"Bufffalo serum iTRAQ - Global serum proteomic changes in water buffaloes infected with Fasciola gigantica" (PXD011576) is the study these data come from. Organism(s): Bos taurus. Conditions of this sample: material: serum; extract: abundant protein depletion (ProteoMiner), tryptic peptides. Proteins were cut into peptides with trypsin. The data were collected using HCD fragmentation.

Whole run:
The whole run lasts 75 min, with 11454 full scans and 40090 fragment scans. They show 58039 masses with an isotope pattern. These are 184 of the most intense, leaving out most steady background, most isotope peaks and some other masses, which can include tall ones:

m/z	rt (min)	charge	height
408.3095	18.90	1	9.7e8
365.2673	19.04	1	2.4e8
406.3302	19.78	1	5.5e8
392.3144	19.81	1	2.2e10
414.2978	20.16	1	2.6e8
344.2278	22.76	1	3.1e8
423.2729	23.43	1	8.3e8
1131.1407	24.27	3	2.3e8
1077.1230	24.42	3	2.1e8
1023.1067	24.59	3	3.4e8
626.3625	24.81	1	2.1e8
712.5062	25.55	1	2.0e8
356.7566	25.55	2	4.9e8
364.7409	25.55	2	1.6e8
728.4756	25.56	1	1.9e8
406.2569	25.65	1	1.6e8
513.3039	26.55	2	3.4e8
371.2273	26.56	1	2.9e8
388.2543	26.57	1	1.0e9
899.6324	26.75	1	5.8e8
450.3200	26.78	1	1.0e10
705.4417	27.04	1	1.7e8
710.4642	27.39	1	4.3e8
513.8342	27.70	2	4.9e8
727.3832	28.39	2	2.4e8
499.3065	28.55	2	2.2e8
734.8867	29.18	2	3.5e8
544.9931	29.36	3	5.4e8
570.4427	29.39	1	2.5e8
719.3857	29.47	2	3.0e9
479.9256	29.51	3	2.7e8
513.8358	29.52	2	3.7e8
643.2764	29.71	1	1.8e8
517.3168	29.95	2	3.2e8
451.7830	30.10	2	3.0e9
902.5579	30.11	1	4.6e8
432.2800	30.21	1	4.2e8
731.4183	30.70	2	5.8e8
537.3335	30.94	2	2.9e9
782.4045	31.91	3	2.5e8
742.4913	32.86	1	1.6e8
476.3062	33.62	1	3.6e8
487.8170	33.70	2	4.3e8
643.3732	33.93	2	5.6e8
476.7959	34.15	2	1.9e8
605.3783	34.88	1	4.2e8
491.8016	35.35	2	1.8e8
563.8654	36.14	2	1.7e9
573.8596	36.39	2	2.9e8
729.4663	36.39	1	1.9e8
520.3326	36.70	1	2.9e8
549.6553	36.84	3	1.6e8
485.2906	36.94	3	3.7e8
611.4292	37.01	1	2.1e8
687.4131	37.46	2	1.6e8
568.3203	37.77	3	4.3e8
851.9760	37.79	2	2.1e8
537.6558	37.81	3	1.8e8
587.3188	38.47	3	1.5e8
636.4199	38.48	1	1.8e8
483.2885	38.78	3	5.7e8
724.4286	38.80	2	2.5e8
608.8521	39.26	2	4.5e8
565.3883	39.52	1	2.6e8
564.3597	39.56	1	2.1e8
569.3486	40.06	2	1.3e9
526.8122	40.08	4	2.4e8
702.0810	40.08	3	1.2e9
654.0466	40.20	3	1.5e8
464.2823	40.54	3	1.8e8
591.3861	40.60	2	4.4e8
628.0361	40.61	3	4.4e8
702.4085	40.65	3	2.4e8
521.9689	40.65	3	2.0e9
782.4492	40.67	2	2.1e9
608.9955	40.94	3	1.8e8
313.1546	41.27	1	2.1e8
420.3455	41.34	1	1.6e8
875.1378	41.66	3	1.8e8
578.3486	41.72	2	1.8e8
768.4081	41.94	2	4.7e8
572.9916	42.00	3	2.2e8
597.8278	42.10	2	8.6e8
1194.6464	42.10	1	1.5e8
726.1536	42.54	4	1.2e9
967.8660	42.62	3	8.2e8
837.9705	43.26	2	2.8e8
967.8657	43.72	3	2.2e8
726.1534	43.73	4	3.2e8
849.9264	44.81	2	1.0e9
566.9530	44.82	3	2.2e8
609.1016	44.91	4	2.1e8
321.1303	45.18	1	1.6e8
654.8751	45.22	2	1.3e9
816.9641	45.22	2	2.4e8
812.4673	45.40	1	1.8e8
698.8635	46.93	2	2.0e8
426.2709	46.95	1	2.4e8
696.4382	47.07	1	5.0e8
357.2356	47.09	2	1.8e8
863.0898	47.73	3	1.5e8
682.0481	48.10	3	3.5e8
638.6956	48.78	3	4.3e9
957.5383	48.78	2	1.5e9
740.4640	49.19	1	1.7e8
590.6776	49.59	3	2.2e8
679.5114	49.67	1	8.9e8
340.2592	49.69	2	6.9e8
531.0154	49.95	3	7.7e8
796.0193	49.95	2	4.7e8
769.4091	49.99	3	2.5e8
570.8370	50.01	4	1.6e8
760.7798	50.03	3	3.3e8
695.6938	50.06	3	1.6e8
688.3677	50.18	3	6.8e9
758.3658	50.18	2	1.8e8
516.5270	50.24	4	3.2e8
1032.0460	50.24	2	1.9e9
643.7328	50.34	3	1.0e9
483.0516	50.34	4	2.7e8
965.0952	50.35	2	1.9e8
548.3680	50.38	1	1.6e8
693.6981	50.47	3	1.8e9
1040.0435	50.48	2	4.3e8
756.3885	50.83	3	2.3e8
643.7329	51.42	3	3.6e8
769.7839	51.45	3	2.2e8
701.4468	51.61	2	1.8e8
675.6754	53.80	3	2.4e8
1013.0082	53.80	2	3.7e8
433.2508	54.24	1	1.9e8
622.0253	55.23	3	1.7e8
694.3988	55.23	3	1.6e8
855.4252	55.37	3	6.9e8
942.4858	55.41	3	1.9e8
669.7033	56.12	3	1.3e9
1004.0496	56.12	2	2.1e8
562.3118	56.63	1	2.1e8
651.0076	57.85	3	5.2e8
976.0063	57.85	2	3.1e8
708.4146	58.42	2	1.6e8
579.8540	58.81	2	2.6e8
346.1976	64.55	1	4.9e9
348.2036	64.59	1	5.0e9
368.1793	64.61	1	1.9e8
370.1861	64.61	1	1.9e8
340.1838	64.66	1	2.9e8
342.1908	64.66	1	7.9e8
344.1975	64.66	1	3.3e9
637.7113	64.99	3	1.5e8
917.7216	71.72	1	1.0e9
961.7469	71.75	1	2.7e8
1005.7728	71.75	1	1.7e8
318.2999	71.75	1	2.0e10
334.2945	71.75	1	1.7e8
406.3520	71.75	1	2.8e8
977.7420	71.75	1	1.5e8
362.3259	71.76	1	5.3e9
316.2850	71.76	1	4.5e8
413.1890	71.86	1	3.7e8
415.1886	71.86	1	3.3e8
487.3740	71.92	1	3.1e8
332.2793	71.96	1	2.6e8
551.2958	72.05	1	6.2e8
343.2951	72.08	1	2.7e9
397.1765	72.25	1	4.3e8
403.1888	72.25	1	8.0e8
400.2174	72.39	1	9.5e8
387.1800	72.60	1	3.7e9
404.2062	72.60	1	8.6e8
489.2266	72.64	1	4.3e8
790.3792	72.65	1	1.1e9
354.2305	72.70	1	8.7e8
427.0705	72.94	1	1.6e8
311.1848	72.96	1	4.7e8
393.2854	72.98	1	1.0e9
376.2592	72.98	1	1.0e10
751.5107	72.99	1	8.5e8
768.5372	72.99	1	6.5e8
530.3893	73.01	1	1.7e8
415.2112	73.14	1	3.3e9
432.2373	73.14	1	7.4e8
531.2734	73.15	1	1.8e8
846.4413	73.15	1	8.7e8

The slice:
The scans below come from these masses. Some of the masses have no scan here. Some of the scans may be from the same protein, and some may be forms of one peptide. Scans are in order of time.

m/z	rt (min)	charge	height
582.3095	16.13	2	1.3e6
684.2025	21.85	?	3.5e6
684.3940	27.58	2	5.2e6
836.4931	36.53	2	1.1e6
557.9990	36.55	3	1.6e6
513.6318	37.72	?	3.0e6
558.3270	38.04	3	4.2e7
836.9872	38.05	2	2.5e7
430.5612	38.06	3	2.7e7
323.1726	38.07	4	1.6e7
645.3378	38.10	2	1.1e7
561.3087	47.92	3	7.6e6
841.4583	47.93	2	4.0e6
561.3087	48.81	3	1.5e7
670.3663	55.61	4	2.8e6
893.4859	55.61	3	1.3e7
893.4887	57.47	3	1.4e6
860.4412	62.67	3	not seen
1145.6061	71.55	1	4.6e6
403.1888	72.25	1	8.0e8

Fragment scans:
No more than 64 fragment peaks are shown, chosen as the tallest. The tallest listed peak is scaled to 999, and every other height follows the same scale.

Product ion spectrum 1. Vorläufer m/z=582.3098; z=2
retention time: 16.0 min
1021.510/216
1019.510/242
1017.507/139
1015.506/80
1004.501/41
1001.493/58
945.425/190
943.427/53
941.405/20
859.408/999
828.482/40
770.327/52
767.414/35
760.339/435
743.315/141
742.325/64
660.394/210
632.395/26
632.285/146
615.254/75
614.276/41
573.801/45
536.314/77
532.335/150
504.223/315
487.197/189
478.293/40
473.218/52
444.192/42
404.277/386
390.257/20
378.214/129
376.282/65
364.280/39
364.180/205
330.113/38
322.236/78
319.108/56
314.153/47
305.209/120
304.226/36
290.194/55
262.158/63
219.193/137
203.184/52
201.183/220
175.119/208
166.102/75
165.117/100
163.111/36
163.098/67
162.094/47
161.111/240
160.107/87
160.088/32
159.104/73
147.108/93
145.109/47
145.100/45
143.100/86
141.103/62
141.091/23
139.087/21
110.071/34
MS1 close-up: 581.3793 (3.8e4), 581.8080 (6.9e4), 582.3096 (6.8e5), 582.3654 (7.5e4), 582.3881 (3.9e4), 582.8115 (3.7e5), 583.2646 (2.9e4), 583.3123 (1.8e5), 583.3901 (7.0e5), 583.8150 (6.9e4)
Peptide call: [+304.2054]-VQQPAC[+58.0055]R - probable
Fragment assignments:
y1+: 175.119
intact tag: 305.209
y2-NH3+: 319.108
internal PAC[+58.0055]: 330.113
a1+: 376.282
b1+: 404.277
y4-NH3+: 487.197
y4+: 504.223
b2+: 532.335
precursor-NH3++: 573.801
y5-NH3+: 615.254
y5+: 632.285
a3+: 632.395
b3+: 660.394
y6-NH3+: 743.315
y6+: 760.339
b5+: 828.482

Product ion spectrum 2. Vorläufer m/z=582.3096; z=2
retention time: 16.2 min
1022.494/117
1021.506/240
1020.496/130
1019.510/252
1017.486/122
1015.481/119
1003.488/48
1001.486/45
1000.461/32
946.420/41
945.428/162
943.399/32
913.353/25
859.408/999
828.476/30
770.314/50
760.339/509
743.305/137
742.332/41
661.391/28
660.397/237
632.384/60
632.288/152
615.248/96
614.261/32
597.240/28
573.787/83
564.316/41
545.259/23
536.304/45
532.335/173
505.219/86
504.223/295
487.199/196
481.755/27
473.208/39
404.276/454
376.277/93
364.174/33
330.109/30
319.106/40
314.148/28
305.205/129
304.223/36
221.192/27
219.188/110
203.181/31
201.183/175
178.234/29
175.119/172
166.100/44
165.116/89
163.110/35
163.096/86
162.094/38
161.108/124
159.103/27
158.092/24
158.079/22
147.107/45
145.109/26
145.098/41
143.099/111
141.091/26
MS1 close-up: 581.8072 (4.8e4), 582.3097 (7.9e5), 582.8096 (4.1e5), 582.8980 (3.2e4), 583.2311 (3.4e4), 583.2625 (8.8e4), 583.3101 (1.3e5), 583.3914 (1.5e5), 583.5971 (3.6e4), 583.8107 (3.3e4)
The same precursor as scan 1 and at about the same time. Recurring here: that scan's b1+, b2+, b3+, b5+, y1+, y4+, y5+ and y6+.
Peptide call: [+304.2054]-VQQPAC[+58.0055]R - probable
Fragment assignments:
y1-NH3+: 158.092
y1+: 175.119
y2-NH3+: 319.106
internal PAC[+58.0055]: 330.109
b1+: 404.276
y4-NH3+: 487.199
y4+: 504.223
b2+: 532.335
precursor-NH3++: 573.787
y5-NH3+: 615.248
y5+: 632.288
b3+: 660.397
y6-NH3+: 743.305
y6+: 760.339
b5+: 828.476

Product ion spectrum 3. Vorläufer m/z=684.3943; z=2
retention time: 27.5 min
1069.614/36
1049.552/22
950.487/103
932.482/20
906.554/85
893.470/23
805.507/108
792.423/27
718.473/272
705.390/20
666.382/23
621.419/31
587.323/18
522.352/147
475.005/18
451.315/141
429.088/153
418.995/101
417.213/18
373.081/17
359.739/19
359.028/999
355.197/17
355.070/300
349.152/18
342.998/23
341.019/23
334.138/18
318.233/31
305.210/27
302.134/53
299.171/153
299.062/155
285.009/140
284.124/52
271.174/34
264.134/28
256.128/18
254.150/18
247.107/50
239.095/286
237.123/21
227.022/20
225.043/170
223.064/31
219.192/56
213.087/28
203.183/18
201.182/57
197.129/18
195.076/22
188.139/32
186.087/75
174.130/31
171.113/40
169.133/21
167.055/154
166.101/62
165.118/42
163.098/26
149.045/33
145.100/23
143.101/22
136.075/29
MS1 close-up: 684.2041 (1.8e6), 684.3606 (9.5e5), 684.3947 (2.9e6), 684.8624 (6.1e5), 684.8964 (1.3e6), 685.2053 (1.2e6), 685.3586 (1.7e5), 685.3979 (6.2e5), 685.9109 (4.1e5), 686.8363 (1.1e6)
Peptide call: LGQYTSPVAK[iTRAQ8plex] - secure
Fragment assignments:
immonium Y: 136.075
b2+: 171.113
a3+: 271.174
b3+: 299.171
intact tag: 305.210
internal GQY: 349.152
internal SPVA: 355.197
y1+: 451.315
y2+: 522.352
y3+: 621.419
y4+: 718.473
y5+: 805.507
y6+: 906.554
y7+: 1069.614

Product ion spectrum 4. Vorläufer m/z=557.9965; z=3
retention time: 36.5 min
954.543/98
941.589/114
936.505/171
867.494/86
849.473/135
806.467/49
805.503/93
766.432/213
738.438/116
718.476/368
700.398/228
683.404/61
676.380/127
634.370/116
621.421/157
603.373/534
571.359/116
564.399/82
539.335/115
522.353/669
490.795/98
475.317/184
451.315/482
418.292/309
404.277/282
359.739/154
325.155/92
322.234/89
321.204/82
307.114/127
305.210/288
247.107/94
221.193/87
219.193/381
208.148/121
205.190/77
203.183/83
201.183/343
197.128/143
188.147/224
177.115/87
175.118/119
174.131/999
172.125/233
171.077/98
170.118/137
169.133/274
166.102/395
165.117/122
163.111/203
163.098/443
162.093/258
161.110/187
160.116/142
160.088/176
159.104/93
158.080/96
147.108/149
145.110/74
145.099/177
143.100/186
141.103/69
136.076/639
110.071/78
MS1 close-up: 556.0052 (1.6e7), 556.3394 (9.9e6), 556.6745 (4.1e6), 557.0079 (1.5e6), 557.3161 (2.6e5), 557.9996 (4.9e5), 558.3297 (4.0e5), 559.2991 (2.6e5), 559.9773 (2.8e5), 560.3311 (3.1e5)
Relative to scan 3, the neutral mass is about 304.19 Da heavier. Recurring here: scan 3's y1+, y2+, y3+, y4+ and y5+. Shifted by that mass: scan 3's b2+ to 475.317, b3+ to 603.373.
Peptide call: [iTRAQ8plex]-LGQYTSPVAK[iTRAQ8plex] - secure
Fragment assignments:
immonium Y: 136.076
intact tag: 305.210
y4++: 359.739
b1+: 418.292
y1+: 451.315
b2+: 475.317
y2+: 522.353
b3+: 603.373
y3+: 621.421
y4+: 718.476
a4+: 738.438
b4+: 766.432
y5+: 805.503
b5-H2O+: 849.473
b5+: 867.494
b6-H2O+: 936.505

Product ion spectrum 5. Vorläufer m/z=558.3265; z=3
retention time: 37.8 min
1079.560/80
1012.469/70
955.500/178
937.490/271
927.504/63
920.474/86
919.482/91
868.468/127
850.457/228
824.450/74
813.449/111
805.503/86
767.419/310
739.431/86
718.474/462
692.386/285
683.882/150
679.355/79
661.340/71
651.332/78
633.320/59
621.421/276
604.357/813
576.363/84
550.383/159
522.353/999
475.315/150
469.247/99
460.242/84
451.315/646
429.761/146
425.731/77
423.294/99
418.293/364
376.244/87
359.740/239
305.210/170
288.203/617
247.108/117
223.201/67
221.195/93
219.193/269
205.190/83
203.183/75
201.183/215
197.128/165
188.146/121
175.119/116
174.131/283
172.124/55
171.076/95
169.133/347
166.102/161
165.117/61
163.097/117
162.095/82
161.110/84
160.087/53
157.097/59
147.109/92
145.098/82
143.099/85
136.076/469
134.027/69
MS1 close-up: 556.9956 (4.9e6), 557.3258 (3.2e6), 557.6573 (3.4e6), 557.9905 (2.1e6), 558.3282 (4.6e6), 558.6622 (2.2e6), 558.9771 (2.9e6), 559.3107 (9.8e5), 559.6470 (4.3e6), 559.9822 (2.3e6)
Relative to scan 4, this peptide measures about 0.99 Da heavier. Recurring here: scan 4's b1+, b2+, y1+, y2+, y3+, y4+, y4++ and y5+. Shifted by that mass: scan 4's b3+ to 604.357, b4+ to 767.419, b5+ to 868.468.
Peptide call: [iTRAQ8plex]-LGQ[Deamidated]YTSPVAK[iTRAQ8plex] - secure
Fragment assignments:
immonium Y: 136.076
internal PV-CO: 169.133
internal PV: 197.128
intact tag: 305.210
y4++: 359.740
b1+: 418.293
y1+: 451.315
b2+: 475.315
y2+: 522.353
a3+: 576.363
b3+: 604.357
y3+: 621.421
y4+: 718.474
b4+: 767.419
y5+: 805.503
b5-H2O+: 850.457
b5+: 868.468
a6+: 927.504
b6-H2O+: 937.490
b6+: 955.500

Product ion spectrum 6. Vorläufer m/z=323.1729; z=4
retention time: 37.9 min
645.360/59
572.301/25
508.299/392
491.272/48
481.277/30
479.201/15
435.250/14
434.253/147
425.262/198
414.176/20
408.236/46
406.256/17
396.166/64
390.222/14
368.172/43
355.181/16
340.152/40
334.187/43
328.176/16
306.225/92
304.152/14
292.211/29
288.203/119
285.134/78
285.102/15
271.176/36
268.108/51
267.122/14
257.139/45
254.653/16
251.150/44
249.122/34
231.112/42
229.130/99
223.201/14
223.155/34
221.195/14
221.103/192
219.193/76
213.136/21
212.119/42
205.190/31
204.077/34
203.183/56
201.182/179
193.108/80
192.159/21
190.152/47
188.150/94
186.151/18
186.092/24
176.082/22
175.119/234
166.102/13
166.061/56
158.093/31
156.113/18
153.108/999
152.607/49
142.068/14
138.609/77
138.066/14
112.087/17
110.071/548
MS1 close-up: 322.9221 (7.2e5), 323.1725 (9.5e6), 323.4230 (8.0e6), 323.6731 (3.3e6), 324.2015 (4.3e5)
Peptide call: [iTRAQ8plex]-EFHM[Oxidation]HLR - secure
Fragment assignments:
immonium H: 110.071
immonium R-NH3: 112.087
y1-NH3+: 158.093
y1+: 175.119
y3++: 213.136
y2-NH3+: 271.176
y2+: 288.203
y5++: 355.181
a1+: 406.256
y3-NH3+: 408.236
y3+: 425.262
b1+: 434.253
y4-CH4SO+: 508.299
y4+: 572.301
y5-CH4SO+: 645.360

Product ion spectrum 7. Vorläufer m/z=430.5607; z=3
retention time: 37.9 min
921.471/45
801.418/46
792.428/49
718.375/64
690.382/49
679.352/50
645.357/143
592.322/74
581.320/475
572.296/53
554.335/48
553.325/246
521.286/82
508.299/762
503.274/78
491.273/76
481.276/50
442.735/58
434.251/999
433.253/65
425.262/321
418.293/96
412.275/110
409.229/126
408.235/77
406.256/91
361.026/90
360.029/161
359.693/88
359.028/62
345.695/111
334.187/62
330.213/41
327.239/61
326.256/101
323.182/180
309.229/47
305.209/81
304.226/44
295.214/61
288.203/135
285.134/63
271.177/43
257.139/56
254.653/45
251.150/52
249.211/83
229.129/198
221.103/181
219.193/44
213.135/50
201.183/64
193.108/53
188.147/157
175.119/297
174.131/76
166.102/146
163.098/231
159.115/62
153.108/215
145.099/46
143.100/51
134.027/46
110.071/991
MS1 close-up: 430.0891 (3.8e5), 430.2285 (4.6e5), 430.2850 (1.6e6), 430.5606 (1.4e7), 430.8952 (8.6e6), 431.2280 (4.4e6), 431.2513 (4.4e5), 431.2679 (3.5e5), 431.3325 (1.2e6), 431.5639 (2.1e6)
The same neutral mass as scan 6, at another charge and at about the same time. Recurring here: that scan's b1+, y1+, y2+, y3+, y3++ and y4+.
Peptide call: [iTRAQ8plex]-EFHM[Oxidation]HLR - secure
Fragment assignments:
immonium H: 110.071
y1+: 175.119
y3++: 213.135
internal HL: 251.150
internal FH-CO: 257.139
y2-NH3+: 271.177
internal FH: 285.134
y2+: 288.203
intact tag: 305.209
b3++: 359.693
a1+: 406.256
y3-NH3+: 408.235
precursor-CH4SO+++: 409.229
y3+: 425.262
b1+: 434.251
y4-CH4SO+: 508.299
a2+: 553.325
y4+: 572.296
b2+: 581.320
y5-CH4SO+: 645.357
a3+: 690.382
b3+: 718.375
y6-CH4SO+: 792.428
b4-CH4SO+: 801.418

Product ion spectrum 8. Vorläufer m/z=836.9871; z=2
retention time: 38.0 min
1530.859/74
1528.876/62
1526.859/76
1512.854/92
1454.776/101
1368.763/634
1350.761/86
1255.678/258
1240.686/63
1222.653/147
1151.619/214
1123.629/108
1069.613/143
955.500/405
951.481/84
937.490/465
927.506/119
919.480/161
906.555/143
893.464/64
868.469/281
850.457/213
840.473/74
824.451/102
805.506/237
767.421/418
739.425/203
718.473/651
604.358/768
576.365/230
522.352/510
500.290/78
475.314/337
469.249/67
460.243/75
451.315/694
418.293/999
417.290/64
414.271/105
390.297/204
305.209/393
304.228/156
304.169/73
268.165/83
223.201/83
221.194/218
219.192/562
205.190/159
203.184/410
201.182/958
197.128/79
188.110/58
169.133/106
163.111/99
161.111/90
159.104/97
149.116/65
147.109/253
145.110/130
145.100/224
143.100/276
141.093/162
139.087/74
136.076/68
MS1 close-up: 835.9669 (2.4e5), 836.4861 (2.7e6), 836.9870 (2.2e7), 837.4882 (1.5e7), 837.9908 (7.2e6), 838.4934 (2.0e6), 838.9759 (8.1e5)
Same neutral mass as scan 5, in a different charge state and at about the same time. The peaks in common include that scan's b3+, b4+, b5+, b6+, y1+, y2+, y4+ and y5+.
Peptide call: [iTRAQ8plex]-LGQ[Deamidated]YTSPVAK[iTRAQ8plex] - secure
Fragment assignments:
immonium Y: 136.076
internal PV-CO: 169.133
internal PV: 197.128
internal PVA: 268.165
intact tag: 305.209
a1+: 390.297
b1+: 418.293
y1+: 451.315
b2+: 475.314
y2+: 522.352
a3+: 576.365
b3+: 604.358
y4+: 718.473
a4+: 739.425
b4+: 767.421
y5+: 805.506
a5+: 840.473
b5-H2O+: 850.457
b5+: 868.469
y6+: 906.555
a6+: 927.506
b6-H2O+: 937.490
b6+: 955.500
y7+: 1069.613
a8+: 1123.629
b8+: 1151.619
b9+: 1222.653
y9+: 1255.678

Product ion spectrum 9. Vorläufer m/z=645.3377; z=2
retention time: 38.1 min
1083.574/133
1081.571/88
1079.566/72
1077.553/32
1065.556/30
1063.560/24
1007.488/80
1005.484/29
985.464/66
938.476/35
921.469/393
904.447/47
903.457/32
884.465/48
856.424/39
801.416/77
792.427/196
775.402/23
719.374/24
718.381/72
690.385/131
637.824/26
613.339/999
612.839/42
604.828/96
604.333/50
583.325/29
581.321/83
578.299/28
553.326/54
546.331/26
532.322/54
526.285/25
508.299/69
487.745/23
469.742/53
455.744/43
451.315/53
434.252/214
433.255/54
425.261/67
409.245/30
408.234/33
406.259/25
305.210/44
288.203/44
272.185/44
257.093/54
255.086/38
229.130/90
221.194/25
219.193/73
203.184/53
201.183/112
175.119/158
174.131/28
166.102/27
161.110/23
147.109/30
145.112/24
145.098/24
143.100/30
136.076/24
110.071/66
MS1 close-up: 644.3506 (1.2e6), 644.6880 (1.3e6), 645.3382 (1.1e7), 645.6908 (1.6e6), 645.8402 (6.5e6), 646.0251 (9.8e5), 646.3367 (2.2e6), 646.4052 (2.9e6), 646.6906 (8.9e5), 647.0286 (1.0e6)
Same neutral mass as scan 7, at another charge and at about the same time. Recurring here: scan 7's b1+, b2+, b3+, y1+, y2+ and y3+.
Peptide call: [iTRAQ8plex]-EFHM[Oxidation]HLR - secure
Fragment assignments:
immonium H: 110.071
y1+: 175.119
y2+: 288.203
intact tag: 305.210
a1+: 406.259
y3-NH3+: 408.234
y3+: 425.261
b1+: 434.252
y4-CH4SO+: 508.299
a2+: 553.326
b2+: 581.321
precursor-CH4SO++: 613.339
a3+: 690.385
b3+: 718.381
y6-CH4SO+: 792.427
b4-CH4SO+: 801.416
y6+: 856.424
b5-CH4SO+: 938.476

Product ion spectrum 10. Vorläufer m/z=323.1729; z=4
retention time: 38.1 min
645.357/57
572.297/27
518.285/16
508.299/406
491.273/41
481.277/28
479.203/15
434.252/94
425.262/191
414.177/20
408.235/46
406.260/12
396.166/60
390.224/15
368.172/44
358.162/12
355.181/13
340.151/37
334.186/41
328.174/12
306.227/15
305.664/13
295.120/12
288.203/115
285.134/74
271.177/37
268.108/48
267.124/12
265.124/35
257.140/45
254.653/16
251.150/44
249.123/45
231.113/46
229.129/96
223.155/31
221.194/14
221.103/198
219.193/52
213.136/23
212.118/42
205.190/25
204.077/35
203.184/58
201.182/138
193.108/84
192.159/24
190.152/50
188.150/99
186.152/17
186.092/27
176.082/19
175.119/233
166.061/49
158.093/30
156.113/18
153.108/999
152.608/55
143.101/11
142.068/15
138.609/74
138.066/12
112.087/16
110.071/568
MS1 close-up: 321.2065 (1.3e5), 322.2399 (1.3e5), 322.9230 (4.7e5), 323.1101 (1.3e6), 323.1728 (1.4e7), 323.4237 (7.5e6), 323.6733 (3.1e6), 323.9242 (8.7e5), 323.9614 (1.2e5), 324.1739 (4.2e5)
The same precursor as scan 6 and at about the same time. The peaks in common include scan 6's b1+, y1+, y2+, y3+, y3++, y4+ and y5++.
Peptide call: [iTRAQ8plex]-EFHM[Oxidation]HLR - secure
Fragment assignments:
immonium H: 110.071
immonium R-NH3: 112.087
y1-NH3+: 158.093
y1+: 175.119
y3++: 213.136
y2-NH3+: 271.177
y2+: 288.203
y5++: 355.181
a1+: 406.260
y3-NH3+: 408.235
y3+: 425.262
b1+: 434.252
y4-CH4SO+: 508.299
y4+: 572.297
y5-CH4SO+: 645.357

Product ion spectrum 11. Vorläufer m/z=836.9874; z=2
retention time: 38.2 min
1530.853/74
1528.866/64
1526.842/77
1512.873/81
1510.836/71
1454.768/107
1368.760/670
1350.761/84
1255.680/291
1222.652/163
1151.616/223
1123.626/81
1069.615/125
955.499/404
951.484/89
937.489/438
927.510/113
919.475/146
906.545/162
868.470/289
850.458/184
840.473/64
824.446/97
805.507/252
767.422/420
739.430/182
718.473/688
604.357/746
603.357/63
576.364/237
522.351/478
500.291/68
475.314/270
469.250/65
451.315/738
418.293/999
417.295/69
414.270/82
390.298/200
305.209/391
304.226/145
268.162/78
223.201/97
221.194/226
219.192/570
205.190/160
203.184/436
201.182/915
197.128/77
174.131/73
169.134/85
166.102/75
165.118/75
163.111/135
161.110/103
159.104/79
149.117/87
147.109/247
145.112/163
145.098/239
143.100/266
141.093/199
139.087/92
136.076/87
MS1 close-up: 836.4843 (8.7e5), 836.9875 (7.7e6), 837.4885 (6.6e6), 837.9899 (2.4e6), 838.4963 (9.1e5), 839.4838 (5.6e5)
The same precursor as scan 8 and at about the same time. Shared peaks include that scan's b9+, y1+, y2+, y4+, y5+, y6+, y7+ and y9+.
Peptide call: [iTRAQ8plex]-LGQ[Deamidated]YTSPVAK[iTRAQ8plex] - secure
Fragment assignments:
immonium Y: 136.076
internal PV-CO: 169.134
internal PV: 197.128
internal PVA: 268.162
intact tag: 305.209
a1+: 390.298
b1+: 418.293
y1+: 451.315
b2+: 475.314
y2+: 522.351
a3+: 576.364
b3+: 604.357
y4+: 718.473
a4+: 739.430
b4+: 767.422
y5+: 805.507
a5+: 840.473
b5-H2O+: 850.458
b5+: 868.470
y6+: 906.545
a6+: 927.510
b6-H2O+: 937.489
b6+: 955.499
y7+: 1069.615
a8+: 1123.626
b8+: 1151.616
b9+: 1222.652
y9+: 1255.680

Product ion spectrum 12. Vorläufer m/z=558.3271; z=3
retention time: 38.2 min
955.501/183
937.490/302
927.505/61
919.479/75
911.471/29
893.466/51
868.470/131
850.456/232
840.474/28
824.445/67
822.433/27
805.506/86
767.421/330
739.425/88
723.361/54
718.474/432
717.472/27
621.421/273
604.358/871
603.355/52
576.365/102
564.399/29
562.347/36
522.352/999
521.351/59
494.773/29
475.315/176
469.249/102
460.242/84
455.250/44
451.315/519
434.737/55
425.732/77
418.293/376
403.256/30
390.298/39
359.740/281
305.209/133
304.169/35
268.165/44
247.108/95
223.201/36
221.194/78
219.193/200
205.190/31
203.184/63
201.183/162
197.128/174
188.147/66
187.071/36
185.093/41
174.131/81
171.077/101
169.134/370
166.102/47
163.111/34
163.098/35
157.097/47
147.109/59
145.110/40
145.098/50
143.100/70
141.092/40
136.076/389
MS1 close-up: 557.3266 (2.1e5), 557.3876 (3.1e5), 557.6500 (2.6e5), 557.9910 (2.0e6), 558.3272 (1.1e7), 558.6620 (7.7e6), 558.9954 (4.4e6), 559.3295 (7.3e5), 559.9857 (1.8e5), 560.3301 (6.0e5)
Same neutral mass as scan 8, in a different charge state and at about the same time. Shared peaks include scan 8's b3+, b4+, b5+, b6+, y1+, y2+, y4+ and y5+.
Peptide call: [iTRAQ8plex]-LGQ[Deamidated]YTSPVAK[iTRAQ8plex] - secure
Fragment assignments:
immonium Y: 136.076
internal SP-CO: 157.097
internal PV-CO: 169.134
internal SP: 185.093
internal GQ[Deamidated]: 187.071
internal PV: 197.128
internal PVA: 268.165
intact tag: 305.209
y4++: 359.740
a1+: 390.298
y5++: 403.256
b1+: 418.293
y1+: 451.315
b2+: 475.315
y2+: 522.352
a3+: 576.365
b3+: 604.358
y3+: 621.421
y4+: 718.474
a4+: 739.425
b4+: 767.421
y5+: 805.506
a5+: 840.474
b5-H2O+: 850.456
b5+: 868.470
a6+: 927.505
b6-H2O+: 937.490
b6+: 955.501

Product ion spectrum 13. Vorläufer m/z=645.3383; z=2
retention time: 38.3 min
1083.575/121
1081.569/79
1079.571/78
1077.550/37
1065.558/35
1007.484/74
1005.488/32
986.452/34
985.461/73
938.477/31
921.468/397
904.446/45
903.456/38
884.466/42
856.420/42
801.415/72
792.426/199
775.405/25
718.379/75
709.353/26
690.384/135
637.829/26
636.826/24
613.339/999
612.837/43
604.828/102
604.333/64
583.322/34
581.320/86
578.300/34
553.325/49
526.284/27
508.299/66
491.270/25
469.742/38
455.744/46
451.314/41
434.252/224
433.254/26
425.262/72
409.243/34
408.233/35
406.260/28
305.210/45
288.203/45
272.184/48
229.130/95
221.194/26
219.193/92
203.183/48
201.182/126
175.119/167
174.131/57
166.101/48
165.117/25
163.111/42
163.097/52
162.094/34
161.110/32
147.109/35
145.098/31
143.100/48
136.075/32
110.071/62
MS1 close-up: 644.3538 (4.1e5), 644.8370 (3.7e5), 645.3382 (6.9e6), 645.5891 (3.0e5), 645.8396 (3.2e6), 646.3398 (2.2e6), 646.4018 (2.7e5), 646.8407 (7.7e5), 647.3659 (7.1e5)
The same neutral mass as scan 6, in a different charge state and at about the same time. The peaks in common include that scan's b1+, y1+, y2+ and y3+.
Peptide call: [iTRAQ8plex]-EFHM[Oxidation]HLR - secure
Fragment assignments:
immonium H: 110.071
y1+: 175.119
y2+: 288.203
intact tag: 305.210
a1+: 406.260
y3-NH3+: 408.233
y3+: 425.262
b1+: 434.252
y4-CH4SO+: 508.299
a2+: 553.325
b2+: 581.320
precursor-CH4SO++: 613.339
precursor-NH3++: 636.826
a3+: 690.384
y5+: 709.353
b3+: 718.379
y6-CH4SO+: 792.426
b4-CH4SO+: 801.415
y6+: 856.420
b5-CH4SO+: 938.477

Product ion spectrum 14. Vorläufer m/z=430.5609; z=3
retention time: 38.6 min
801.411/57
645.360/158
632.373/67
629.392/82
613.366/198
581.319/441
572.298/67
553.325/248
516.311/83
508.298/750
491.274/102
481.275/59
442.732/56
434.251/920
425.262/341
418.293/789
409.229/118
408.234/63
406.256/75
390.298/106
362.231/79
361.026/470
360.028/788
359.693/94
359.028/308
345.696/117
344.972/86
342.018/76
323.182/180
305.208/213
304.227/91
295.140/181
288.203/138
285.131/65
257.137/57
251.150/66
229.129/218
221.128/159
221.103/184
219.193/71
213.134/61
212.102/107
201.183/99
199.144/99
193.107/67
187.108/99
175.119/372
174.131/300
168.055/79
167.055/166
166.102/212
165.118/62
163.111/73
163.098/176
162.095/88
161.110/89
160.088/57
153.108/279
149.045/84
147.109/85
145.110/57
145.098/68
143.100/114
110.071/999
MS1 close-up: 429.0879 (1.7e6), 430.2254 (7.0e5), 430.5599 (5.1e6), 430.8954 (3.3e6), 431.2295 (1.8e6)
The same neutral mass as scan 9, in a different charge state and at about the same time. The peaks in common include scan 9's b1+, b2+, y1+, y2+ and y3+.
Peptide call: [iTRAQ8plex]-EFHM[Oxidation]HLR - secure
Fragment assignments:
immonium H: 110.071
y1+: 175.119
y3++: 213.134
y2+: 288.203
b3++: 359.693
a1+: 406.256
y3-NH3+: 408.234
precursor-CH4SO+++: 409.229
y3+: 425.262
b1+: 434.251
y4-CH4SO+: 508.298
a2+: 553.325
y4+: 572.298
b2+: 581.319
y5-CH4SO+: 645.360

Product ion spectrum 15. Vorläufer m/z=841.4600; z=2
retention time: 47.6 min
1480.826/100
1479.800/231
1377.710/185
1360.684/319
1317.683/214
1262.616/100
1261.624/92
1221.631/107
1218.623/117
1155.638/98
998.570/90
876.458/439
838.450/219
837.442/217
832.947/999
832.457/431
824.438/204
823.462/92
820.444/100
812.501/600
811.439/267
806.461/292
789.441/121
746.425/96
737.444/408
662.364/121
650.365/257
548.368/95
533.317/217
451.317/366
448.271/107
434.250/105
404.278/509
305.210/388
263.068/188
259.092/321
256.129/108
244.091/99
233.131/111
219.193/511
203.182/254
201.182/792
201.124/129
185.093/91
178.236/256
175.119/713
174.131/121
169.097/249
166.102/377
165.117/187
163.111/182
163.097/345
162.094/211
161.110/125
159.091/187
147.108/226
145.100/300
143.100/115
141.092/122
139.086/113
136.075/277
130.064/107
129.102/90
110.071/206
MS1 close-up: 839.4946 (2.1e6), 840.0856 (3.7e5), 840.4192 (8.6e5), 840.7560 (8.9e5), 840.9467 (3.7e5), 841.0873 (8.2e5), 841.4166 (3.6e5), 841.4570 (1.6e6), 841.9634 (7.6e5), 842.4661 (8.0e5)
Peptide call: [iTRAQ8plex]-VEEVDRFSQLR - secure
Fragment assignments:
y1+: 175.119
intact tag: 305.210
b1+: 404.278
b2+: 533.317
y5+: 650.365
b3+: 662.364
y6-NH3+: 789.441
y6+: 806.461
precursor-H2O++: 832.457
precursor-NH3++: 832.947
b5+: 876.458
y10-NH3+: 1261.624
y10-NH3+ 13C: 1262.616
b9-NH3+: 1377.710

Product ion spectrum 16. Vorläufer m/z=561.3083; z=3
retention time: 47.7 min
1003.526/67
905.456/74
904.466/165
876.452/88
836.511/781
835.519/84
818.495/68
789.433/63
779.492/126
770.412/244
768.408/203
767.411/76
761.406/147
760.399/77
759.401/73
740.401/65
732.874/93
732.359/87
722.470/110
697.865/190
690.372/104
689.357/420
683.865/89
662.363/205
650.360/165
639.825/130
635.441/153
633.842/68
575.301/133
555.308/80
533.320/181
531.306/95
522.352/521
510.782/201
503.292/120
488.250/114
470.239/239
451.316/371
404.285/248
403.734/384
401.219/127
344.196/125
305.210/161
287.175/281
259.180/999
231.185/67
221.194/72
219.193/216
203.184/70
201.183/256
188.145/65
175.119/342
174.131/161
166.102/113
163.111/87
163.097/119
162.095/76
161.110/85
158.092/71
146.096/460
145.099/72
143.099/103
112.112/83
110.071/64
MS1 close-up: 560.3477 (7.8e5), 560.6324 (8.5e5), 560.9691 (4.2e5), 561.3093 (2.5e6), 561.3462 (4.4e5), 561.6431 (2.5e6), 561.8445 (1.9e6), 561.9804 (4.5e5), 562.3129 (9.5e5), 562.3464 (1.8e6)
Same neutral mass as scan 15, in a different charge state and at about the same time. Shared peaks include that scan's b1+, b2+, b3+, b5+, y1+ and y5+.
Peptide call: [iTRAQ8plex]-VEEVDRFSQLR - secure
Fragment assignments:
y1-NH3+: 158.092
y1+: 175.119
intact tag: 305.210
y6++: 403.734
b1+: 404.285
y4+: 503.292
y8++: 510.782
b2+: 533.320
precursor-H2O+++: 555.308
y9++: 575.301
b8++: 633.842
y10++: 639.825
y5+: 650.360
b3+: 662.363
b9-NH3++: 689.357
b9++: 697.865
y6-NH3+: 789.433
b5+: 876.452
y7-NH3+: 904.466
y8-NH3+: 1003.526

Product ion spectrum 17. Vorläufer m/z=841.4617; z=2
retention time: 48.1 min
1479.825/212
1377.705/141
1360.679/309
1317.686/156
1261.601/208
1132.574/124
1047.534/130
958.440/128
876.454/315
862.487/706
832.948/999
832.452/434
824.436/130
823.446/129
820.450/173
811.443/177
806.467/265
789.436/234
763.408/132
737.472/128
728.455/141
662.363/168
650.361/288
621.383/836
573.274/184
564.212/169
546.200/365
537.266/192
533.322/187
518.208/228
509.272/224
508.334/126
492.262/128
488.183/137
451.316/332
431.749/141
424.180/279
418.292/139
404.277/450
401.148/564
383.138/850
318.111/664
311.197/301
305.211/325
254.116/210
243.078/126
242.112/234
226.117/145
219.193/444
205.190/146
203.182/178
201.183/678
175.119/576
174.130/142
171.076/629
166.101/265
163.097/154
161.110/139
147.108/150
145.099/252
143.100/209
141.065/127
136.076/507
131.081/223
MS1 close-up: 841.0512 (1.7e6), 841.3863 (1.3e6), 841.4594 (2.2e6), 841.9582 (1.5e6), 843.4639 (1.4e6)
Same precursor as scan 15 and at about the same time. Recurring here: that scan's b1+, b2+, b3+, b5+, y1+, y5+ and y6+.
Peptide call: [iTRAQ8plex]-VEEVDRFSQLR - secure
Fragment assignments:
y1+: 175.119
intact tag: 305.211
b1+: 404.277
b2+: 533.322
y5+: 650.361
b3+: 662.363
y6-NH3+: 789.436
y6+: 806.467
precursor-H2O++: 832.452
precursor-NH3++: 832.948
b5+: 876.454
y9-NH3+: 1132.574
y10-NH3+: 1261.601
b9-NH3+: 1377.705

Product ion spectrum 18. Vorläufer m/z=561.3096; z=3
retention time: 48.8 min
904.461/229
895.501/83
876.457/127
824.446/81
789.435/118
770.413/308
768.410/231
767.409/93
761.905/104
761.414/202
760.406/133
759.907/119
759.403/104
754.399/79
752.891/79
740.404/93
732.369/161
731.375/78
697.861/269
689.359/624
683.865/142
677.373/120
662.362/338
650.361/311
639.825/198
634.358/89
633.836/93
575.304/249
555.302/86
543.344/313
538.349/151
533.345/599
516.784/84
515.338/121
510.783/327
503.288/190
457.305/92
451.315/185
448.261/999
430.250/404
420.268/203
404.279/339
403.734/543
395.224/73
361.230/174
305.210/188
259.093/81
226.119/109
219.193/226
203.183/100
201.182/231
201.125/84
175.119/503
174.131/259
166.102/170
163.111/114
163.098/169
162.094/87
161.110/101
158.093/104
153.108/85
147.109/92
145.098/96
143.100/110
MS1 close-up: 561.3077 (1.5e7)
Same neutral mass as scan 15, in a different charge state. Recurring here: scan 15's b1+, b3+, b5+, y1+ and y5+.
Peptide call: [iTRAQ8plex]-VEEVDRFSQLR - secure
Fragment assignments:
y1-NH3+: 158.093
y1+: 175.119
intact tag: 305.210
y6-NH3++: 395.224
y6++: 403.734
b1+: 404.279
y4+: 503.288
y8++: 510.783
b6++: 516.784
precursor-H2O+++: 555.302
y9++: 575.304
b8++: 633.836
y10++: 639.825
y5+: 650.361
b3+: 662.362
b9-NH3++: 689.359
b9++: 697.861
b10++: 754.399
y6-NH3+: 789.435
b5+: 876.457
y7-NH3+: 904.461

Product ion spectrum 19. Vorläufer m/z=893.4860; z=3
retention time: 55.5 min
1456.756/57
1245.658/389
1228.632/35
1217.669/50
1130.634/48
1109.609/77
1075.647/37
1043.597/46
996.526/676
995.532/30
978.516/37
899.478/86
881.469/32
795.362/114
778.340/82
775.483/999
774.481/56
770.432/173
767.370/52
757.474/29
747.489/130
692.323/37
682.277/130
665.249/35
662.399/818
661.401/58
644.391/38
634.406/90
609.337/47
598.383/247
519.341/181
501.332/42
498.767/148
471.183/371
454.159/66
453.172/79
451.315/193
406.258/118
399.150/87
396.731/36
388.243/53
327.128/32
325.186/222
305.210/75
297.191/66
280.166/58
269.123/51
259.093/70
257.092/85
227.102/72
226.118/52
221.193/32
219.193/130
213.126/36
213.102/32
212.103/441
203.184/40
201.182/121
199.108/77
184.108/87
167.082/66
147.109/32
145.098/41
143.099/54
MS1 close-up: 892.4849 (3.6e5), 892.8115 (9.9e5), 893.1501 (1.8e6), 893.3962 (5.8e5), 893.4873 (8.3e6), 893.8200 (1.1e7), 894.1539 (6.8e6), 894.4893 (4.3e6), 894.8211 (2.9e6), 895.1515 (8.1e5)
Peptide call: [iTRAQ8plex]-TLE[Methyl]IPGNSDPNIIPEGDFK[iTRAQ8plex] - probable
Fragment assignments:
internal PN-CO: 184.108
internal PE-CO: 199.108
internal PN: 212.103
internal PE: 227.102
internal PGN: 269.123
intact tag: 305.210
internal PNI: 325.186
internal DPN: 327.128
internal PEGD: 399.150
b1+: 406.258
y1+: 451.315
internal PGNSD: 471.183
y6++: 498.767
b2-H2O+: 501.332
b2+: 519.341
y2+: 598.383
a3+: 634.406
b3-H2O+: 644.391
b3+: 662.399
a4+: 747.489
b4-H2O+: 757.474
y4+: 770.432
b4+: 775.483
y5-H2O+: 881.469
y5+: 899.478
y6-H2O+: 978.516
y6+: 996.526
b7+: 1043.597
y7+: 1109.609
b8+: 1130.634
a9+: 1217.669
b9-NH3+: 1228.632
b9+: 1245.658
b11+: 1456.756

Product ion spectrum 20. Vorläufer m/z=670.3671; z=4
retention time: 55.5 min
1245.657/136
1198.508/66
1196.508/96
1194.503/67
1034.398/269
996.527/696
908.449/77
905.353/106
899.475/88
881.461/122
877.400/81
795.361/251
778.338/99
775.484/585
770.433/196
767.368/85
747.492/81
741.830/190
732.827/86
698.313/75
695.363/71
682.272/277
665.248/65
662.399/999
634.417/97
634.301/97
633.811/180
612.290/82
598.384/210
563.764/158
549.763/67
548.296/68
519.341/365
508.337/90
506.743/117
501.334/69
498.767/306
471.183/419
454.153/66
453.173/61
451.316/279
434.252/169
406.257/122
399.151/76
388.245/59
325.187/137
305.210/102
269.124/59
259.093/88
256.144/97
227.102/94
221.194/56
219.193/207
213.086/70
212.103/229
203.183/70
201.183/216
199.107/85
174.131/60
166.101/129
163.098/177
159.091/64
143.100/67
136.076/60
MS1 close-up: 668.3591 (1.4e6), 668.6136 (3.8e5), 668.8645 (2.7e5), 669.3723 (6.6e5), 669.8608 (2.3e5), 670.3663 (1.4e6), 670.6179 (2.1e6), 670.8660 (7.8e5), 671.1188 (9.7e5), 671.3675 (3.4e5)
Same neutral mass as scan 19, at another charge and at about the same time. The peaks in common include scan 19's b4+, b9+, y1+, y2+, y4+, y5+, y6+ and y6++.
Peptide call: [iTRAQ8plex]-TLE[Methyl]IPGNSDPNIIPEGDFK[iTRAQ8plex] - probable
Fragment assignments:
internal PE-CO: 199.107
internal PN: 212.103
internal DP: 213.086
internal PE: 227.102
internal PGN: 269.124
intact tag: 305.210
internal PNI: 325.187
internal PEGD: 399.151
b1+: 406.257
y1+: 451.316
internal PGNSD: 471.183
y6++: 498.767
b2-H2O+: 501.334
b2+: 519.341
y2+: 598.384
b3+: 662.399
a4+: 747.492
y4+: 770.433
b4+: 775.484
y5-H2O+: 881.461
y5+: 899.475
y6+: 996.527
b9+: 1245.657

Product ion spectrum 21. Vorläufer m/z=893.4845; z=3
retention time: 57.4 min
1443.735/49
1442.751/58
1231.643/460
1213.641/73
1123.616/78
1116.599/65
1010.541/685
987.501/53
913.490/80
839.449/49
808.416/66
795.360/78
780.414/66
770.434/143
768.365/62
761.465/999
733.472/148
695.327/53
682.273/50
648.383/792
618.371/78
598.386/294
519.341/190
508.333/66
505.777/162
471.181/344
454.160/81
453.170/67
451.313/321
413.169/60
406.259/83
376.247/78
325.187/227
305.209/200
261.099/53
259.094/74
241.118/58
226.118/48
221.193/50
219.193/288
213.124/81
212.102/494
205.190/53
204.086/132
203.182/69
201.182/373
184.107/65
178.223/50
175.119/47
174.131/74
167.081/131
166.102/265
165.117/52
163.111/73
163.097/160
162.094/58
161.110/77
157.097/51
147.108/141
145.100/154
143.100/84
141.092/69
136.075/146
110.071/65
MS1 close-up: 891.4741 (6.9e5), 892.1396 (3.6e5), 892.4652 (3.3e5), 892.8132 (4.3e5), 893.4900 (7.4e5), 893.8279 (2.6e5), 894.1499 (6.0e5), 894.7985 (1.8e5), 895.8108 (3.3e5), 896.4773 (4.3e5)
Same precursor as scan 19, but 2 min later. A modification may sit on another residue here, which would move the fragments between the two sites. Shared peaks include scan 19's b1+, b2+, y1+, y2+ and y4+.
Peptide call: [iTRAQ8plex]-TLEIPGNSDPNIIPE[Methyl]GDFK[iTRAQ8plex] - probable
Fragment assignments:
internal PN-CO: 184.107
internal PN: 212.102
internal PE[Methyl]-CO: 213.124
internal PE[Methyl]: 241.118
intact tag: 305.209
internal PNI: 325.187
b1+: 406.259
y1+: 451.313
internal PGNSD: 471.181
y6++: 505.777
b2+: 519.341
y2+: 598.386
b3+: 648.383
a4+: 733.472
b4+: 761.465
y4+: 770.434
y5+: 913.490
y6+: 1010.541
b8+: 1116.599
y7+: 1123.616
b9-H2O+: 1213.641
b9+: 1231.643
b11+: 1442.751

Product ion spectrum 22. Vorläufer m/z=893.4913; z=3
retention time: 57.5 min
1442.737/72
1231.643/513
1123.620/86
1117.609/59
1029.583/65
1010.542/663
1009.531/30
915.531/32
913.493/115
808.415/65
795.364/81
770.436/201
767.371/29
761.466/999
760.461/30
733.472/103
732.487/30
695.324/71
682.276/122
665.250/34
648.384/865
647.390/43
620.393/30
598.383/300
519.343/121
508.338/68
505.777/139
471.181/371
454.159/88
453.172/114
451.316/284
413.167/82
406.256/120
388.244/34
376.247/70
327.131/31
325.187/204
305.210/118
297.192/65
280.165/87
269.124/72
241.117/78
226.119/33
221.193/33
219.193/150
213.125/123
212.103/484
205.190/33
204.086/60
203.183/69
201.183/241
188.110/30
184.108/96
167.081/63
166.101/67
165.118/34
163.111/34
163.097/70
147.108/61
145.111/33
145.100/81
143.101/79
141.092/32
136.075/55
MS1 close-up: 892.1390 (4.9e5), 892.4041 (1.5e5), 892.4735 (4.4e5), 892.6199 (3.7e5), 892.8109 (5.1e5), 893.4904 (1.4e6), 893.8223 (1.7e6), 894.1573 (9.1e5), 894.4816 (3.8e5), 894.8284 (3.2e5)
The same neutral mass as scan 20, at another charge, but 2 min later. A modification may sit on another residue here, which would move the fragments between the two sites. The peaks in common include that scan's b1+, b2+, y1+, y2+ and y4+.
Peptide call: [iTRAQ8plex]-TLEIPGNSDPNIIPE[Methyl]GDFK[iTRAQ8plex] - probable
Fragment assignments:
internal PN-CO: 184.108
internal PN: 212.103
internal PE[Methyl]: 241.117
internal PGN: 269.124
intact tag: 305.210
internal PNI: 325.187
internal DPN: 327.131
b1+: 406.256
internal PE[Methyl]GD: 413.167
y1+: 451.316
internal PGNSD: 471.181
y6++: 505.777
b2+: 519.343
y2+: 598.383
a3+: 620.393
b3+: 648.384
a4+: 733.472
b4+: 761.466
y4+: 770.436
y5+: 913.493
b6+: 915.531
y6+: 1010.542
b7+: 1029.583
y7+: 1123.620
b9+: 1231.643
b11+: 1442.737

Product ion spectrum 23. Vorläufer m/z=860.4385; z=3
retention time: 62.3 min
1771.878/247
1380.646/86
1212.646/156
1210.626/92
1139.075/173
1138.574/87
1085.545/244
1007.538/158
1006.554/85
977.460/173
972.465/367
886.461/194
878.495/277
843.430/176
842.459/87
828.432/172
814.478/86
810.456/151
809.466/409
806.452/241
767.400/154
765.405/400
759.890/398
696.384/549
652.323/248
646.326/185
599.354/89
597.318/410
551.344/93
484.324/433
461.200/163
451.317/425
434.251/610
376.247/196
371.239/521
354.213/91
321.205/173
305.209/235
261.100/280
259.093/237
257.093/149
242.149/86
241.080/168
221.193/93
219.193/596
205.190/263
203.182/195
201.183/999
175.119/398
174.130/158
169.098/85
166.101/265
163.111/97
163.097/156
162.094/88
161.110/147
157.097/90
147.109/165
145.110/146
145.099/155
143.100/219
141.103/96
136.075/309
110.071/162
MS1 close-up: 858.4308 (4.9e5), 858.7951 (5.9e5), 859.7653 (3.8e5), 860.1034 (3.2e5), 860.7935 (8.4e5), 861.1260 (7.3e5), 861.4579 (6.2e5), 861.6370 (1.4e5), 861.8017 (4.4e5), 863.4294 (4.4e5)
Peptide call: [iTRAQ8plex]-AM[Oxidation]ELLQEEDLIEEDDIPVR with an M+2 precursor - probable; alternatively [iTRAQ8plex]-AM[Oxidation]ELLQ[Deamidated]EEDLIEEDDIPVR with an M+1 precursor - outside chance
Fragment assignments, assuming the first:
y1+: 175.119
y3-NH3+: 354.213
y3+: 371.239
b1+: 376.247
y4+: 484.324
y5+: 599.354
b3+: 652.323
b4+: 765.405
y7+: 843.430
b5+: 878.495
y8+: 972.465
b6+: 1006.554
y9+: 1085.545

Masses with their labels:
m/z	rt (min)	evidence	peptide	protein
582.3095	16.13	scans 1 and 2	[+304.2054]-VQQPAC[+58.0055]R	C4
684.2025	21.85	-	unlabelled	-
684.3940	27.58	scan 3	LGQYTSPVAK[iTRAQ8plex]	C4
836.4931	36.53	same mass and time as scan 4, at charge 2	[iTRAQ8plex]-LGQYTSPVAK[iTRAQ8plex]	C4
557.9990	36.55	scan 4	[iTRAQ8plex]-LGQYTSPVAK[iTRAQ8plex]	C4
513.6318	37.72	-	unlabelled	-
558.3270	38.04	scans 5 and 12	[iTRAQ8plex]-LGQ[Deamidated]YTSPVAK[iTRAQ8plex]	C4
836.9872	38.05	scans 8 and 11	[iTRAQ8plex]-LGQ[Deamidated]YTSPVAK[iTRAQ8plex]	C4
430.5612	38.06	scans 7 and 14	[iTRAQ8plex]-EFHM[Oxidation]HLR	C4
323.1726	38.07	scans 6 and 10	[iTRAQ8plex]-EFHM[Oxidation]HLR	C4
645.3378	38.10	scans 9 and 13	[iTRAQ8plex]-EFHM[Oxidation]HLR	C4
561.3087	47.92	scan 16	[iTRAQ8plex]-VEEVDRFSQLR	C4
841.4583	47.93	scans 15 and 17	[iTRAQ8plex]-VEEVDRFSQLR	C4
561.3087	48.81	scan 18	[iTRAQ8plex]-VEEVDRFSQLR	C4
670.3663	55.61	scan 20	[iTRAQ8plex]-TLE[Methyl]IPGNSDPNIIPEGDFK[iTRAQ8plex]	C4
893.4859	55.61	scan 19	[iTRAQ8plex]-TLE[Methyl]IPGNSDPNIIPEGDFK[iTRAQ8plex]	C4
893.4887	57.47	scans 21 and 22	[iTRAQ8plex]-TLEIPGNSDPNIIPE[Methyl]GDFK[iTRAQ8plex]	C4
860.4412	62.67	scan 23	[iTRAQ8plex]-AM[Oxidation]ELLQEEDLIEEDDIPVR with an M+2 precursor	C4
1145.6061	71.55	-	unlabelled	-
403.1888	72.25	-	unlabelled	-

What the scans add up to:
- Scans 1, 2, 3, 4, 5, 6, 7, 8, 9, 10, 11, 12, 13, 14, 15, 16, 17, 18, 19, 20, 21, 22 and 23: 6 peptides of Complement C4 (C4, P01030, Bos taurus). These scans cover residues 689-698, 721-727, 755-773, 784-794, 830-836 and 955-973 of its 1741 residues.